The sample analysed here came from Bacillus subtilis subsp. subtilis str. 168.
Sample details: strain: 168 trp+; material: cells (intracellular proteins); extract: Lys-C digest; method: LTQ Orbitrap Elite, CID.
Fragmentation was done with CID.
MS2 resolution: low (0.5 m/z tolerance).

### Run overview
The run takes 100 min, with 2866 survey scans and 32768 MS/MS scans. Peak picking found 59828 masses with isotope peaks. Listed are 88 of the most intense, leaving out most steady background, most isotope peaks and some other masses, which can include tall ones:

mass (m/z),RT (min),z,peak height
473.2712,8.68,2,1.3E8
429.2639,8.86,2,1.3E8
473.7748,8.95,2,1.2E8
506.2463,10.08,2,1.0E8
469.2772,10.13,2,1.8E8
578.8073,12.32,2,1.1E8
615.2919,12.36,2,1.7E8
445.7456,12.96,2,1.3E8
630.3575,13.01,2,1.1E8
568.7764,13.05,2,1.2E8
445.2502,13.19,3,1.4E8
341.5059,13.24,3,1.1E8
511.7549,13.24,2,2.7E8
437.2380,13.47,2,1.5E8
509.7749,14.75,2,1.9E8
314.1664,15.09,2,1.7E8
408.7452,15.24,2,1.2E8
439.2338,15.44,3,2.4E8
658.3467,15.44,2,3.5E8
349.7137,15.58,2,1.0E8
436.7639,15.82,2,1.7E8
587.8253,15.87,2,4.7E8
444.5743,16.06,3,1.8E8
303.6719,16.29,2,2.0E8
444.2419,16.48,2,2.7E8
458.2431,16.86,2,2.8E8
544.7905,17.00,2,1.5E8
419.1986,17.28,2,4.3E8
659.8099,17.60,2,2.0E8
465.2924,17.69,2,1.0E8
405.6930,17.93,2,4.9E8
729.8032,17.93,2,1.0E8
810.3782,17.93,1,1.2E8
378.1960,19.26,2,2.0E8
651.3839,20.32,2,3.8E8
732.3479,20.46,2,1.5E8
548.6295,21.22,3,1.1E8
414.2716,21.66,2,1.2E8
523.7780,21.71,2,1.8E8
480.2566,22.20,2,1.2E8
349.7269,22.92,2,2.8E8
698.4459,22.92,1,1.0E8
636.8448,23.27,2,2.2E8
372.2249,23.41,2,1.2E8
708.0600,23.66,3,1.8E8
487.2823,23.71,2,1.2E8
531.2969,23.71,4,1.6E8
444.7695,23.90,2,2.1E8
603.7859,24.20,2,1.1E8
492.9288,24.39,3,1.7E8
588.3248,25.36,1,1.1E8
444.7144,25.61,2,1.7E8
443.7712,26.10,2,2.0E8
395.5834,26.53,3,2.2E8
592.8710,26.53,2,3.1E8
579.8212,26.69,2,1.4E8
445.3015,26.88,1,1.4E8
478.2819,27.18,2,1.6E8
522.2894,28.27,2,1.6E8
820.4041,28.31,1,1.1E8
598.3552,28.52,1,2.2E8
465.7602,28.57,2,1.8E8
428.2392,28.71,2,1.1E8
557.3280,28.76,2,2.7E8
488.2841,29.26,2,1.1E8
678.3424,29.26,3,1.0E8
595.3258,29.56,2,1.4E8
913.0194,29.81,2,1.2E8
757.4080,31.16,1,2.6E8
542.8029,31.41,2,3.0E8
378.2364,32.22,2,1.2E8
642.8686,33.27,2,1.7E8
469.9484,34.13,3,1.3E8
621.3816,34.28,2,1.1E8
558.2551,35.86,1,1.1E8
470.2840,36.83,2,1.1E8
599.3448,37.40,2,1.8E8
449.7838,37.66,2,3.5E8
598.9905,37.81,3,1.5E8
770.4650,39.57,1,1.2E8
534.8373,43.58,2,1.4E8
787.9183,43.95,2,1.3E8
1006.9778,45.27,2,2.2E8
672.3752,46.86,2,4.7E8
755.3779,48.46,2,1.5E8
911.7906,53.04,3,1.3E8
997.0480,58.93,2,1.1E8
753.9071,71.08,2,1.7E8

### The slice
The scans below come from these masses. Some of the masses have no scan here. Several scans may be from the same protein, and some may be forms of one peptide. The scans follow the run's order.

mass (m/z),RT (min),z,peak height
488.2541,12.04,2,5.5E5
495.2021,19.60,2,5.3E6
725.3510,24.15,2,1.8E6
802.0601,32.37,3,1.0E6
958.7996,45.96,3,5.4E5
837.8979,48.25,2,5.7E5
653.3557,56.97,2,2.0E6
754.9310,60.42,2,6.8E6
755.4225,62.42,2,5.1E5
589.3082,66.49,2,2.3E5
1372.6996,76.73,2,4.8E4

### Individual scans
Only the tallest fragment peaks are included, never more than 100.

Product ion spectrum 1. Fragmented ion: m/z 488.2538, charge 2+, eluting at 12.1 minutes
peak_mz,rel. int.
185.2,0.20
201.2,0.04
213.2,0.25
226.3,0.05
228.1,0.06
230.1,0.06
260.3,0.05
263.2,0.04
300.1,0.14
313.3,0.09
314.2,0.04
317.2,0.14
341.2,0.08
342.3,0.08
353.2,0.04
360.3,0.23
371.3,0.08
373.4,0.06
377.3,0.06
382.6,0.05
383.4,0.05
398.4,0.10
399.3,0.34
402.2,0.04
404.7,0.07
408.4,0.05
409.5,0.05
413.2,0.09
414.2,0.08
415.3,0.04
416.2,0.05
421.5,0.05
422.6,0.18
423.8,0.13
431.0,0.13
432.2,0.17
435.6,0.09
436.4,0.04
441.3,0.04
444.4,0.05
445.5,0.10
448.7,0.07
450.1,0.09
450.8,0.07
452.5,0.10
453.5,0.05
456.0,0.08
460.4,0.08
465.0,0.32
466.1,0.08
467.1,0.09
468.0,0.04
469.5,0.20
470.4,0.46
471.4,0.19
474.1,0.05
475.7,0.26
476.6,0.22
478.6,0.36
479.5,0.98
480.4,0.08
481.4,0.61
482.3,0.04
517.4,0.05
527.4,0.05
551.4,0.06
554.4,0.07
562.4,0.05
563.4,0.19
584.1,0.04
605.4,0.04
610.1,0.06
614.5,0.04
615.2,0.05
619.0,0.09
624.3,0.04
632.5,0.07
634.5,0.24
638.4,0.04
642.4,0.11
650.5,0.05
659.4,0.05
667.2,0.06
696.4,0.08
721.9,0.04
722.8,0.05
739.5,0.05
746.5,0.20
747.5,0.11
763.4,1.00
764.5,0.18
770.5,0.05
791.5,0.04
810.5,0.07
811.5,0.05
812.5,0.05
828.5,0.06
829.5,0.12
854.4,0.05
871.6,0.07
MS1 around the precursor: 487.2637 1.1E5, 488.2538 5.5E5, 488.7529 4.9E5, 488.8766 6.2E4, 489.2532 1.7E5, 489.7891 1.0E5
Peptide call: LVEAGETEK
Match probability: 95%
Close rivals: n/a
From: TPR repeat-containing protein YpiA (ypiA, P54389)
Interpreted peaks: 377.3 = y3 | 563.4 = y5 | 634.5 = y6 | 763.4 = y7 | 213.2 = b2 | 342.3 = b3 | 470.4 = b5 | 829.5 = b8 | 185.2 = a2 | 479.5 = prec-H2O++ | 471.4 = b5 M+1 | 764.5 = y7 M+1

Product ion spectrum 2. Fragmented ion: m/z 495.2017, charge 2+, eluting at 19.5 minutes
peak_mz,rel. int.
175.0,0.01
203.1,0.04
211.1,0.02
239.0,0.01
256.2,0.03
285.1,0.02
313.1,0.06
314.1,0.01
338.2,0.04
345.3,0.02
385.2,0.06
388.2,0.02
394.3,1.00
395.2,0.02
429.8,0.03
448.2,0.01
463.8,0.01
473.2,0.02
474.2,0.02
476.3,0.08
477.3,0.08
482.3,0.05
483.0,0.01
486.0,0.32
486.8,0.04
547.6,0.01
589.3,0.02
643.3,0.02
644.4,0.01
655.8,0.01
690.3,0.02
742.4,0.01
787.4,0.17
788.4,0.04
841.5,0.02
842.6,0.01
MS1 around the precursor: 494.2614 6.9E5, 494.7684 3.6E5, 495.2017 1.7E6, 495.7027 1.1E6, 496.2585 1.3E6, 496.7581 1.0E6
Peptide call: SDPTDGHGGF
Match probability: 80%
Close rivals: n/a
From: Uncharacterized protein YwhD (ywhD, P70996), if the peptide is right
Interpreted peaks: 474.2 = y5 | 787.4 = y8 | 394.3 = y8++ | 203.1 = b2 | 385.2 = y8-H2O++ | 486.0 = prec-H2O++ | 788.4 = y8 M+1

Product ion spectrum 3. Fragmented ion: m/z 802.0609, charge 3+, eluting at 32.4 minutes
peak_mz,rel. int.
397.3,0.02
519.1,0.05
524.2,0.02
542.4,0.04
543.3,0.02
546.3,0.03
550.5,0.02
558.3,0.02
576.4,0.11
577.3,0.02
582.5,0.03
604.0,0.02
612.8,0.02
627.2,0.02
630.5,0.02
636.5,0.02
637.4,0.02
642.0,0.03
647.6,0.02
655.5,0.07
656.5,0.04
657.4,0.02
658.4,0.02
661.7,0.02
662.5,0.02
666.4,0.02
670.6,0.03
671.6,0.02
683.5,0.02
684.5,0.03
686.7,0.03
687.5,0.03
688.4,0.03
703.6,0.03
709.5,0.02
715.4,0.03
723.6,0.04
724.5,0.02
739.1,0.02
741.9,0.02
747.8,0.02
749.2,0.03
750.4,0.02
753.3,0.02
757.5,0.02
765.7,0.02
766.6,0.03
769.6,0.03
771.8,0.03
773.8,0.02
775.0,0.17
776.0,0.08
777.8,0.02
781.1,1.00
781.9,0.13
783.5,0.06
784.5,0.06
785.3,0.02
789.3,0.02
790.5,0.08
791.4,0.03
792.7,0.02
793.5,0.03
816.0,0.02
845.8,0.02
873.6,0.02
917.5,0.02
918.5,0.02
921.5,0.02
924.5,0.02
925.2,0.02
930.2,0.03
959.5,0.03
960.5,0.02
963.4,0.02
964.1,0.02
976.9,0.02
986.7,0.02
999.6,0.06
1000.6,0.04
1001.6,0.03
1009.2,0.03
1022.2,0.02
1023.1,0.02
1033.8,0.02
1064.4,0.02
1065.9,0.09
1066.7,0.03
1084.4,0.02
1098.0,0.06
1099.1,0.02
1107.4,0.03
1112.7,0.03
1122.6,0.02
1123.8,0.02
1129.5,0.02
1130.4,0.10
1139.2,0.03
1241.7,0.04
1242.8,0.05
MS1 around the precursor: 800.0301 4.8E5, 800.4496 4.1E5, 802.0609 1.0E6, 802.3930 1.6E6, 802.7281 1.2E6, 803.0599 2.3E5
Peptide call: ALRSEVHNEDMYNAIDLATNK
Match probability: 98%
Close rivals: n/a
From: Ribosome hibernation promotion factor (yvyD, P28368)
Interpreted peaks: 546.3 = y5 | 959.5 = y9 | 924.5 = y16++ | 793.5 = b7 | 576.4 = b10++ | 816.0 = b14++ | 960.5 = y9 M+1

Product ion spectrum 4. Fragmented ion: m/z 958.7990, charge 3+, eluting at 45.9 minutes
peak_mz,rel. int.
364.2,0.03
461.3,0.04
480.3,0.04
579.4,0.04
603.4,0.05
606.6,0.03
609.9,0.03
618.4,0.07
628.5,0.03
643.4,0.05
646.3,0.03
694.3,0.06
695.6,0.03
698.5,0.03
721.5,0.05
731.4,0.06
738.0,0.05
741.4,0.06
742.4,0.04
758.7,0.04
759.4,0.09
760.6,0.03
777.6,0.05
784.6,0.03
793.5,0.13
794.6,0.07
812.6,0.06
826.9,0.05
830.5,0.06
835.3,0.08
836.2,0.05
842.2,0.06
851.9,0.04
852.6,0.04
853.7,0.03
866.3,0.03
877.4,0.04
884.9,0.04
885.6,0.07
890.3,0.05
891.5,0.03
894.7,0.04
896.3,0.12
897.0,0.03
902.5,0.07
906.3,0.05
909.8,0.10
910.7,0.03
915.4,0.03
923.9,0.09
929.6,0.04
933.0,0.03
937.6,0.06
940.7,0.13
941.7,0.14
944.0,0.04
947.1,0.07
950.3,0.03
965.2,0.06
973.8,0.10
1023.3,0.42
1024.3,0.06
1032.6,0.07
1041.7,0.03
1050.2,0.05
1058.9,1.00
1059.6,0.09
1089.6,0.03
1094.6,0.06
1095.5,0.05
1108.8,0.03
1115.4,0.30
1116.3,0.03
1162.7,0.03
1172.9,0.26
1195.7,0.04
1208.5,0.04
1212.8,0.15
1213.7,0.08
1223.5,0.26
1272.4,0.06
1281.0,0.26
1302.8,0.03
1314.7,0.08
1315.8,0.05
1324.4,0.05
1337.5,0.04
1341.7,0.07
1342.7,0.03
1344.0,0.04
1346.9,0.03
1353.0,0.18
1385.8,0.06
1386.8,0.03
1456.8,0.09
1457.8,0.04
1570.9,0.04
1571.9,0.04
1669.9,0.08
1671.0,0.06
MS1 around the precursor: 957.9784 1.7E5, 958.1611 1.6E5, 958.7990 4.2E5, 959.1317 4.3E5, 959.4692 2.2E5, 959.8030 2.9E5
Peptide call: GLGSDTDIAVQDDIEEEESLDIVRQK
Match probability: 99%
Close rivals: n/a
From: Ribosome hibernation promotion factor (yvyD, P28368)
Interpreted peaks: 643.4 = y5 | 851.9 = y14++ | 909.8 = y15++ | 973.8 = y16++ | 1023.3 = y17++ | 1115.4 = y19++ | 1223.5 = y21++ | 1281.0 = y22++ | 1353.0 = y24++ | 646.3 = b7 | 759.4 = b8 | 929.6 = b10 | 940.7 = y8-H2O | 941.7 = y8-NH3 | 1456.8 = y12-H2O | 896.3 = y24-H2O+++ | 1058.9 = y18++ or b20++ | 1172.9 = y20++ or b22++ | 760.6 = b8 M+1

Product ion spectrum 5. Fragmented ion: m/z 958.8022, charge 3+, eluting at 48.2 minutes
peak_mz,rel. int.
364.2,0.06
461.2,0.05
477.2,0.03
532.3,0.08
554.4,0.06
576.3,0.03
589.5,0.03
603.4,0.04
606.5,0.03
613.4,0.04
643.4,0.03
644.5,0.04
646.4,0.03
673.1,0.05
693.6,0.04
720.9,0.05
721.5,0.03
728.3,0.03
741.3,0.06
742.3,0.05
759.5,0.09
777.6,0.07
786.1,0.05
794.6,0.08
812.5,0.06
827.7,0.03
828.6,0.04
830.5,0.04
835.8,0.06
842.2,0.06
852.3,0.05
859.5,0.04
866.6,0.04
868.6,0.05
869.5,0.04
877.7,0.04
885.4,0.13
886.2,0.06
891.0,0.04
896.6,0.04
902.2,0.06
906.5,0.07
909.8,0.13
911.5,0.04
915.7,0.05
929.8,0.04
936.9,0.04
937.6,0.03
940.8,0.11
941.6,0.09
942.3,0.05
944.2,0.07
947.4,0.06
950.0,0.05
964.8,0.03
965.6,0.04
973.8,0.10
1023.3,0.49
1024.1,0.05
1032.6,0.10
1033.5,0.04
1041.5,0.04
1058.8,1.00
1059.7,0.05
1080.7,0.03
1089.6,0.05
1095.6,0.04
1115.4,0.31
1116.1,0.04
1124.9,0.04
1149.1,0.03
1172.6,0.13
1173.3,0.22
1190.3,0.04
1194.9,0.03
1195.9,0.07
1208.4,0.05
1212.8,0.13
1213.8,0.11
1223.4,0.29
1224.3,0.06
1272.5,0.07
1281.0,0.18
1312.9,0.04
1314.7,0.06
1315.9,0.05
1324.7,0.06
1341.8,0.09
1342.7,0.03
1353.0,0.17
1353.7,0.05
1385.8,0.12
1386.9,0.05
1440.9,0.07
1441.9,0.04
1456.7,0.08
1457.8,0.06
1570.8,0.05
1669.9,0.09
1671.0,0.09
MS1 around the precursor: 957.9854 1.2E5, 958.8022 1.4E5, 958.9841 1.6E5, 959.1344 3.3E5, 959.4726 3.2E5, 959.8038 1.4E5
Same precursor as scan 4, but 2 min later. Recurring here: scan 4's y5, y15++, y16++, y17++, y19++, y21++, y22++ and y24++.
Peptide call: GLGSDTDIAVQDDIEEEESLDIVRQK
Match probability: 90%
Close rivals: n/a
From: Ribosome hibernation promotion factor (yvyD, P28368)
Interpreted peaks: 643.4 = y5 | 794.6 = y13++ | 909.8 = y15++ | 973.8 = y16++ | 1023.3 = y17++ | 1058.8 = y18++ | 1115.4 = y19++ | 1223.4 = y21++ | 1281.0 = y22++ | 1353.0 = y24++ | 646.4 = b7 | 759.5 = b8 | 830.5 = b9 | 1173.3 = b22++ | 1456.7 = y12-H2O | 885.4 = b17-H2O++ | 1172.6 = b12 or y20++ | 1457.8 = y12-H2O M+1

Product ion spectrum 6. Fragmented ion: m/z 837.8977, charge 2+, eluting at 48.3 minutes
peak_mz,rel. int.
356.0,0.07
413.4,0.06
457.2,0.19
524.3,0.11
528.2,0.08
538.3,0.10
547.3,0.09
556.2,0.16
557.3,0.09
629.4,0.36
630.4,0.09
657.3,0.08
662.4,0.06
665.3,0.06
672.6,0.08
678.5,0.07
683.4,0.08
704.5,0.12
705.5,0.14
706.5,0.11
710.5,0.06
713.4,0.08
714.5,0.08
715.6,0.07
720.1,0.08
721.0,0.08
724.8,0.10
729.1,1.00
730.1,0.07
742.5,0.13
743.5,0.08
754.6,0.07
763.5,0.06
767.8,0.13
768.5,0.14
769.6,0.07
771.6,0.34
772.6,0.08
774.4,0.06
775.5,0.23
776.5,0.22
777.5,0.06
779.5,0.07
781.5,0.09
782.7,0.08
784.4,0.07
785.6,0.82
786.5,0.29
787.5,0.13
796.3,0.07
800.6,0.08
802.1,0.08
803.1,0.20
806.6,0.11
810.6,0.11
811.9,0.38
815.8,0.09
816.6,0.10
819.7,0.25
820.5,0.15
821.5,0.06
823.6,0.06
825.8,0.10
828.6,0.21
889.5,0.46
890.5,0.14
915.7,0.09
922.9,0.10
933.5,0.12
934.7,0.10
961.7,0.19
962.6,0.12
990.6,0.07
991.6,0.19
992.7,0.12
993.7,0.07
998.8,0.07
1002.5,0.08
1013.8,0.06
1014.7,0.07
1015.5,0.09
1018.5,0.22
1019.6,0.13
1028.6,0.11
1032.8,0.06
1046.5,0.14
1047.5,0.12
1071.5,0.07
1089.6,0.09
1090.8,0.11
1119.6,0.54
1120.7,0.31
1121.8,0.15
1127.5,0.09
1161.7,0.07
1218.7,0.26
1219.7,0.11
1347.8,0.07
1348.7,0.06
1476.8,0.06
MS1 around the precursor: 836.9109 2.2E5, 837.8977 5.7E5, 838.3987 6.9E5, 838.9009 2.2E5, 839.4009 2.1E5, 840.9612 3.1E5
Peptide call: TPEEVTEFLSE[Carbamidomethyl]HIS
Match probability: 45%
Close rivals: TPEEVTEFLSEH[Carbamidomethyl]IS - 30%
Localization is not certain.
From: Thioredoxin-like protein YdbP (ydbP, P96611), if the peptide is right
Interpreted peaks under the best match: 629.4 = y5 | 742.5 = y6 | 889.5 = y7 | 1018.5 = y8 | 1119.6 = y9 | 1218.7 = y10 | 1347.8 = y11 | 1476.8 = y12 | 457.2 = b4 | 556.2 = b5 | 657.3 = b6 | 933.5 = b8 | 1046.5 = b9 | 729.1 = b12++ | 785.6 = b13++ | 524.3 = y4-H2O | 538.3 = b5-H2O | 768.5 = b7-H2O | 1028.6 = b9-H2O | 630.4 = y5 M+1 | 743.5 = y6 M+1 | 769.6 = b7-H2O M+1 | 890.5 = y7 M+1 | 1019.6 = y8 M+1 | 1047.5 = b9 M+1 | 1120.7 = y9 M+1 | 1219.7 = y10 M+1 | 1348.7 = y11 M+1

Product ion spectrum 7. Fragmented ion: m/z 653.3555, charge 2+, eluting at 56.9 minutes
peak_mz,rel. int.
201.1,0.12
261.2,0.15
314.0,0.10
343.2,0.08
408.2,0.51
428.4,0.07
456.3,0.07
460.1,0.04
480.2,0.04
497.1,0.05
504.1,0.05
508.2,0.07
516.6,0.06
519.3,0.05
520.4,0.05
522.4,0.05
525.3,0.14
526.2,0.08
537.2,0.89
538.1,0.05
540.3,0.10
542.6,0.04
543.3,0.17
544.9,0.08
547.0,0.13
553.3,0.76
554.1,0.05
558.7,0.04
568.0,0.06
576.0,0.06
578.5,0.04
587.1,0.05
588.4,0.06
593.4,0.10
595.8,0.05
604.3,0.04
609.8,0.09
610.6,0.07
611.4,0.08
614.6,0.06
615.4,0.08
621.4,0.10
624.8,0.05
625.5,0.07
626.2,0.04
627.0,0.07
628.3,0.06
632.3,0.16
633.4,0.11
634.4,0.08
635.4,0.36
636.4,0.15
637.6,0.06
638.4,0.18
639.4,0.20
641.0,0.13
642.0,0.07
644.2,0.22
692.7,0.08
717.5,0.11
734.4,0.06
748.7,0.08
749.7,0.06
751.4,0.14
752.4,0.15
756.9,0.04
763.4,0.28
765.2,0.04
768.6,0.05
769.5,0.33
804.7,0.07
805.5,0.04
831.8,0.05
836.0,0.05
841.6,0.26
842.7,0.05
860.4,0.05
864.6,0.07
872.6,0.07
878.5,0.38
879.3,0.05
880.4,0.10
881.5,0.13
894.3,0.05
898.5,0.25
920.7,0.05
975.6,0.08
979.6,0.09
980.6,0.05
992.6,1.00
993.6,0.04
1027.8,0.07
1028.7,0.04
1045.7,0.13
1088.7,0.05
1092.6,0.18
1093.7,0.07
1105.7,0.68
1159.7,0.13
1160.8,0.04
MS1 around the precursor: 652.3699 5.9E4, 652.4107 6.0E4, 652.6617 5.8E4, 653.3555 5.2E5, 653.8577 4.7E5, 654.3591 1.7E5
Peptide call: SLLNDILEFNK
Match probability: 99%
Close rivals: n/a
From: Putative carbonic anhydrase YtiB (ytiB, O34872)
Interpreted peaks: 261.2 = y2 | 408.2 = y3 | 537.2 = y4 | 763.4 = y6 | 878.5 = y7 | 992.6 = y8 | 1105.7 = y9 | 553.3 = y9++ | 609.8 = y10++ | 201.1 = b2 | 428.4 = b4 | 543.3 = b5 | 769.5 = b7 | 898.5 = b8 | 1045.7 = b9 | 1159.7 = b10 | 519.3 = y4-H2O | 525.3 = b5-H2O | 638.4 = b6-H2O | 639.4 = b6-NH3 | 752.4 = b7-NH3 | 880.4 = b8-H2O | 881.5 = b8-NH3 | 644.2 = prec-H2O++ | 538.1 = y4 M+1 | 993.6 = y8 M+1 | 1160.8 = b10 M+1

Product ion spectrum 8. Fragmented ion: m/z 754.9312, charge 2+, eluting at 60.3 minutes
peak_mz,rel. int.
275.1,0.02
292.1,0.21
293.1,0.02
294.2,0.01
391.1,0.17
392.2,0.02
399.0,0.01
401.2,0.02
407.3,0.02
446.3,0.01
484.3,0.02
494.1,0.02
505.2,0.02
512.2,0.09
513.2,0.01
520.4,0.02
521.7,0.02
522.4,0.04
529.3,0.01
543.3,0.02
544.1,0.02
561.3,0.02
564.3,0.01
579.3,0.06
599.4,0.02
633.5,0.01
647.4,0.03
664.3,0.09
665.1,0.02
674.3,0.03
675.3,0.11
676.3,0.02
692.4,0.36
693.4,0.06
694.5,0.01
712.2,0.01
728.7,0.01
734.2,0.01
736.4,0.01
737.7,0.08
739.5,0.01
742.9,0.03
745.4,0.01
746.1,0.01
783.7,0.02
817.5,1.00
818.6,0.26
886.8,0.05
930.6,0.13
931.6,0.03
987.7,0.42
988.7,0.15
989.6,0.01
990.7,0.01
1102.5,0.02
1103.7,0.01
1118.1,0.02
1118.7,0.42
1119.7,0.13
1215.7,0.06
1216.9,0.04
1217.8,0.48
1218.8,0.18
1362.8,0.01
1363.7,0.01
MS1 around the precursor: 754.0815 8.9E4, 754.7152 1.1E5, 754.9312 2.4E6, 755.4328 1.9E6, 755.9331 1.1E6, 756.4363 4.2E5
Peptide call: YQVMGIPSLLIFK
Match probability: 99%
Close rivals: n/a
From: Thioredoxin-like protein YdbP (ydbP, P96611)
Interpreted peaks: 407.3 = y3 | 520.4 = y4 | 817.5 = y7 | 930.6 = y8 | 987.7 = y9 | 1118.7 = y10 | 1217.8 = y11 | 292.1 = b2 | 391.1 = b3 | 522.4 = b4 | 579.3 = b5 | 692.4 = b6 | 1102.5 = b10 | 1215.7 = b11 | 275.1 = b2-NH3 | 674.3 = b6-H2O | 675.3 = b6-NH3 | 664.3 = a6 or y12-H2O++ | 392.2 = b3 M+1 | 676.3 = b6-NH3 M+1 | 693.4 = b6 M+1 | 818.6 = y7 M+1 | 931.6 = y8 M+1 | 988.7 = y9 M+1 | 1103.7 = b10 M+1 | 1119.7 = y10 M+1 | 1216.9 = b11 M+1 | 1218.8 = y11 M+1

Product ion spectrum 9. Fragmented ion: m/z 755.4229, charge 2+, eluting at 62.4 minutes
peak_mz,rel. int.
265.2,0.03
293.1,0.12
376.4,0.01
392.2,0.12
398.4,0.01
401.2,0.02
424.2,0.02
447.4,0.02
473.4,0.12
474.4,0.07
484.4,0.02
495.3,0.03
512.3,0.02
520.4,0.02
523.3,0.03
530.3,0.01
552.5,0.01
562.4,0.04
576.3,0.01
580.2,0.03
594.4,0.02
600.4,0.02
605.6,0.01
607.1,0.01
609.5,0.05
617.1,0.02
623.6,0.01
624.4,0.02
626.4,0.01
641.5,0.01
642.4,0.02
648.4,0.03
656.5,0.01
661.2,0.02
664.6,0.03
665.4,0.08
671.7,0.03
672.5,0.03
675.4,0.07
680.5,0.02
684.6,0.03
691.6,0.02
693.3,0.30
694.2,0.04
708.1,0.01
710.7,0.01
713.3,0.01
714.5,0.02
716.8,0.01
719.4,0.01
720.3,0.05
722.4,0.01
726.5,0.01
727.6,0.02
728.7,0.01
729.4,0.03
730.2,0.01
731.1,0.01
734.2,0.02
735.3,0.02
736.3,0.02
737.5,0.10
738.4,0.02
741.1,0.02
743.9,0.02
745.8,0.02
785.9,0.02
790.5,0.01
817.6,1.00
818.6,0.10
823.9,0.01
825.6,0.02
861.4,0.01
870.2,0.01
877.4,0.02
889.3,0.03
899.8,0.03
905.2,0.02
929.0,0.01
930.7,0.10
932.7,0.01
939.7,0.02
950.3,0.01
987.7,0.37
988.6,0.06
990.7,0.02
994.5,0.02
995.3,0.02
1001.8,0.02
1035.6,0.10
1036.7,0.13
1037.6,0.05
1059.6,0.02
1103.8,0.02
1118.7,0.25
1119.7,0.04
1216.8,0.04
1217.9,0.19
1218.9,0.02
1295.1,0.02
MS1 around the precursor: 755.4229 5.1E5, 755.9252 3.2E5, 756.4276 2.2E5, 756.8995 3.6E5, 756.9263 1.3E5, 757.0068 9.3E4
Compared with scan 8, this peptide measures about 0.98 Da heavier. Shared peaks include scan 8's y4, y7, y8, y9, y10 and y11.
Peptide call: YQ[Deamidated]VMGIPSLLIFK
Match probability: 98%
Close rivals: n/a
From: Thioredoxin-like protein YdbP (ydbP, P96611)
Interpreted peaks: 520.4 = y4 | 817.6 = y7 | 930.7 = y8 | 987.7 = y9 | 1118.7 = y10 | 1217.9 = y11 | 609.5 = y11++ | 293.1 = b2 | 392.2 = b3 | 523.3 = b4 | 580.2 = b5 | 693.3 = b6 | 1216.8 = b11 | 562.4 = b5-H2O | 675.4 = b6-H2O | 265.2 = a2 | 495.3 = a4 | 694.2 = b6 M+1 | 818.6 = y7 M+1 | 988.6 = y9 M+1 | 1119.7 = y10 M+1 | 1218.9 = y11 M+1

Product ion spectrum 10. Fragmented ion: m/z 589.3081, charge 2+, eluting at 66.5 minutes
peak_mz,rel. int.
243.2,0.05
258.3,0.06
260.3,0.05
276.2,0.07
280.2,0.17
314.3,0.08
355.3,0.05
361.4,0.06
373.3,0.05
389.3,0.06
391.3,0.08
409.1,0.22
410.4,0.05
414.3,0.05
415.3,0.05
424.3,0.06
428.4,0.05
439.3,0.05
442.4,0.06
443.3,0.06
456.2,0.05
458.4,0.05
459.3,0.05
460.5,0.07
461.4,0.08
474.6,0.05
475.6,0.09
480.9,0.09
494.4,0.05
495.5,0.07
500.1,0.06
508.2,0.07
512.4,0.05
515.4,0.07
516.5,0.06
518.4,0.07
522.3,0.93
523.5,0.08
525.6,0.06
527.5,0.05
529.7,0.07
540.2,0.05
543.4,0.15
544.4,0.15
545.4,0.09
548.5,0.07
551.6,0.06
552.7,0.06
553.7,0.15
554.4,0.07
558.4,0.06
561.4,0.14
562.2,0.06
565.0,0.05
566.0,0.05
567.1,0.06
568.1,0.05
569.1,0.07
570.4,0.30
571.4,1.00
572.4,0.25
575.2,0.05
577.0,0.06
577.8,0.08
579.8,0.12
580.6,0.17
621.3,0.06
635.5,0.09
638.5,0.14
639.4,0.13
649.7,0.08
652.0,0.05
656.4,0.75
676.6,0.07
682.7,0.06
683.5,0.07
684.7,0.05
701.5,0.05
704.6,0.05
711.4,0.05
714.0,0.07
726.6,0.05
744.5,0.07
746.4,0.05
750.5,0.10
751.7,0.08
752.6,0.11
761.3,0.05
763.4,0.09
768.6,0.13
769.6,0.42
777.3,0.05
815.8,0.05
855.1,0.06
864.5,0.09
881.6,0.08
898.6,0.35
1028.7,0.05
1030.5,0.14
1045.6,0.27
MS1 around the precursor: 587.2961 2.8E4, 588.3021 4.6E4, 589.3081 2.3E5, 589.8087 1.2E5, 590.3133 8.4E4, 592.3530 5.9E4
Compared with scan 7, this peptide measures about 128.09 Da lighter. Shared peaks include that scan's b4, b5, b7, b8 and b9. Moved by the same mass: scan 7's y3 to 280.2 (y2 here), y4 to 409.1 (y3 here), y6 to 635.5 (y5 here), y7 to 750.5 (y6 here), y8 to 864.5 (y7 here).
Peptide call: SLLNDILEFN
Match probability: 99%
Close rivals: n/a
From: Putative carbonic anhydrase YtiB (ytiB, O34872)
Interpreted peaks: 280.2 = y2 | 409.1 = y3 | 522.3 = y4 | 635.5 = y5 | 750.5 = y6 | 864.5 = y7 | 314.3 = b3 | 428.4 = b4 | 543.4 = b5 | 656.4 = b6 | 769.6 = b7 | 898.6 = b8 | 1045.6 = b9 | 410.4 = b4-H2O | 638.5 = b6-H2O | 752.6 = b7-NH3 | 881.6 = b8-NH3 | 580.6 = prec-H2O++

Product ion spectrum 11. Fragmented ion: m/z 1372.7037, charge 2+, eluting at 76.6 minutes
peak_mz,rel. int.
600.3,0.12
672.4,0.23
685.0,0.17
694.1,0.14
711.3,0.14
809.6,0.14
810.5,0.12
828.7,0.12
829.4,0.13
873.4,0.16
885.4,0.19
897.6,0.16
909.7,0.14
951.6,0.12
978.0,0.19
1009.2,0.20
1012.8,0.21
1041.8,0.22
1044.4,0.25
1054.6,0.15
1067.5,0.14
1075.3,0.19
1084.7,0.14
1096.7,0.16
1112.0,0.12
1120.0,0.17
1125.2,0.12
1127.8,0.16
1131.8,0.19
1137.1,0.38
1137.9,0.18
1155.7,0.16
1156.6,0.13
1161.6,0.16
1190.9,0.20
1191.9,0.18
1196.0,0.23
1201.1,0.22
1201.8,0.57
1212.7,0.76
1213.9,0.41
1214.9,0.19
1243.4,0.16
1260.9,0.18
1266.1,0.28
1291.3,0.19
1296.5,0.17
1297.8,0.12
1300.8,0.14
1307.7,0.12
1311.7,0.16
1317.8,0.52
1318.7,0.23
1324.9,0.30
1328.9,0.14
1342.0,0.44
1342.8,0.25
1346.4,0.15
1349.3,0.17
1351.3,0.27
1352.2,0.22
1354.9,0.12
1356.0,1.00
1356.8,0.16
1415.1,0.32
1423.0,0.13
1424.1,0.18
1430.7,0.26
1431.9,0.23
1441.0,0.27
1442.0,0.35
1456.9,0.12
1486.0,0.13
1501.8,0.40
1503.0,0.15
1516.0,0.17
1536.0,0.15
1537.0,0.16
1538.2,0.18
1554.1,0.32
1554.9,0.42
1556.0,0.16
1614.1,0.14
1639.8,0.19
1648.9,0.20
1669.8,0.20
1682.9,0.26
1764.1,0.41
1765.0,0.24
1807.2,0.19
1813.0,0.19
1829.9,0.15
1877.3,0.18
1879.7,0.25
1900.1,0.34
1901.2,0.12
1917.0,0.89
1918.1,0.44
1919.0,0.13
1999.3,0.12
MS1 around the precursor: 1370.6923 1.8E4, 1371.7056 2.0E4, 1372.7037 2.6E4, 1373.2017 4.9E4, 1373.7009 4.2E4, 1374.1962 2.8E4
Peptide call: SILDNEPVIDFALGELYFAQGAYAK
Match probability: 40%
Close rivals: n/a
Interpreted peaks: 1131.8 = y10 | 1317.8 = y12 | 1430.7 = y13 | 1501.8 = y14 | 1648.9 = y15 | 1764.1 = y16 | 672.4 = b6 | 1096.7 = b10 | 1318.7 = y12 M+1 | 1431.9 = y13 M+1 | 1503.0 = y14 M+1 | 1765.0 = y16 M+1

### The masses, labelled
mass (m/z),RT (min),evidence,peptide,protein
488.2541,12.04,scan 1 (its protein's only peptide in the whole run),LVEAGETEK,ypiA (rests on one peptide)
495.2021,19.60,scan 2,SDPTDGHGGF (uncertain),"ywhD, if the peptide is right"
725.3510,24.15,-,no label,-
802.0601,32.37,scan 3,ALRSEVHNEDMYNAIDLATNK,yvyD
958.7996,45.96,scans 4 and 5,GLGSDTDIAVQDDIEEEESLDIVRQK,yvyD
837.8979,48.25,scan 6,TPEEVTEFLSE[Carbamidomethyl]HIS (only a guess),"ydbP, if the peptide is right"
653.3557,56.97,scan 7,SLLNDILEFNK,ytiB
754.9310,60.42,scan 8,YQVMGIPSLLIFK,ydbP
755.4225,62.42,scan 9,YQ[Deamidated]VMGIPSLLIFK,ydbP
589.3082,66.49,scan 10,SLLNDILEFN,ytiB
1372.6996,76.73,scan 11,SILDNEPVIDFALGELYFAQGAYAK (only a guess),-

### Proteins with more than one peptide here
- Scans 3, 4 and 5: 2 peptides of Ribosome hibernation promotion factor (yvyD, P28368). These scans cover residues 63-83 and 112-137 of its 189 residues.
- Scans 7 and 10: 2 peptides of Putative carbonic anhydrase YtiB (ytiB, O34872). These scans cover residues 2-12 of its 187 residues.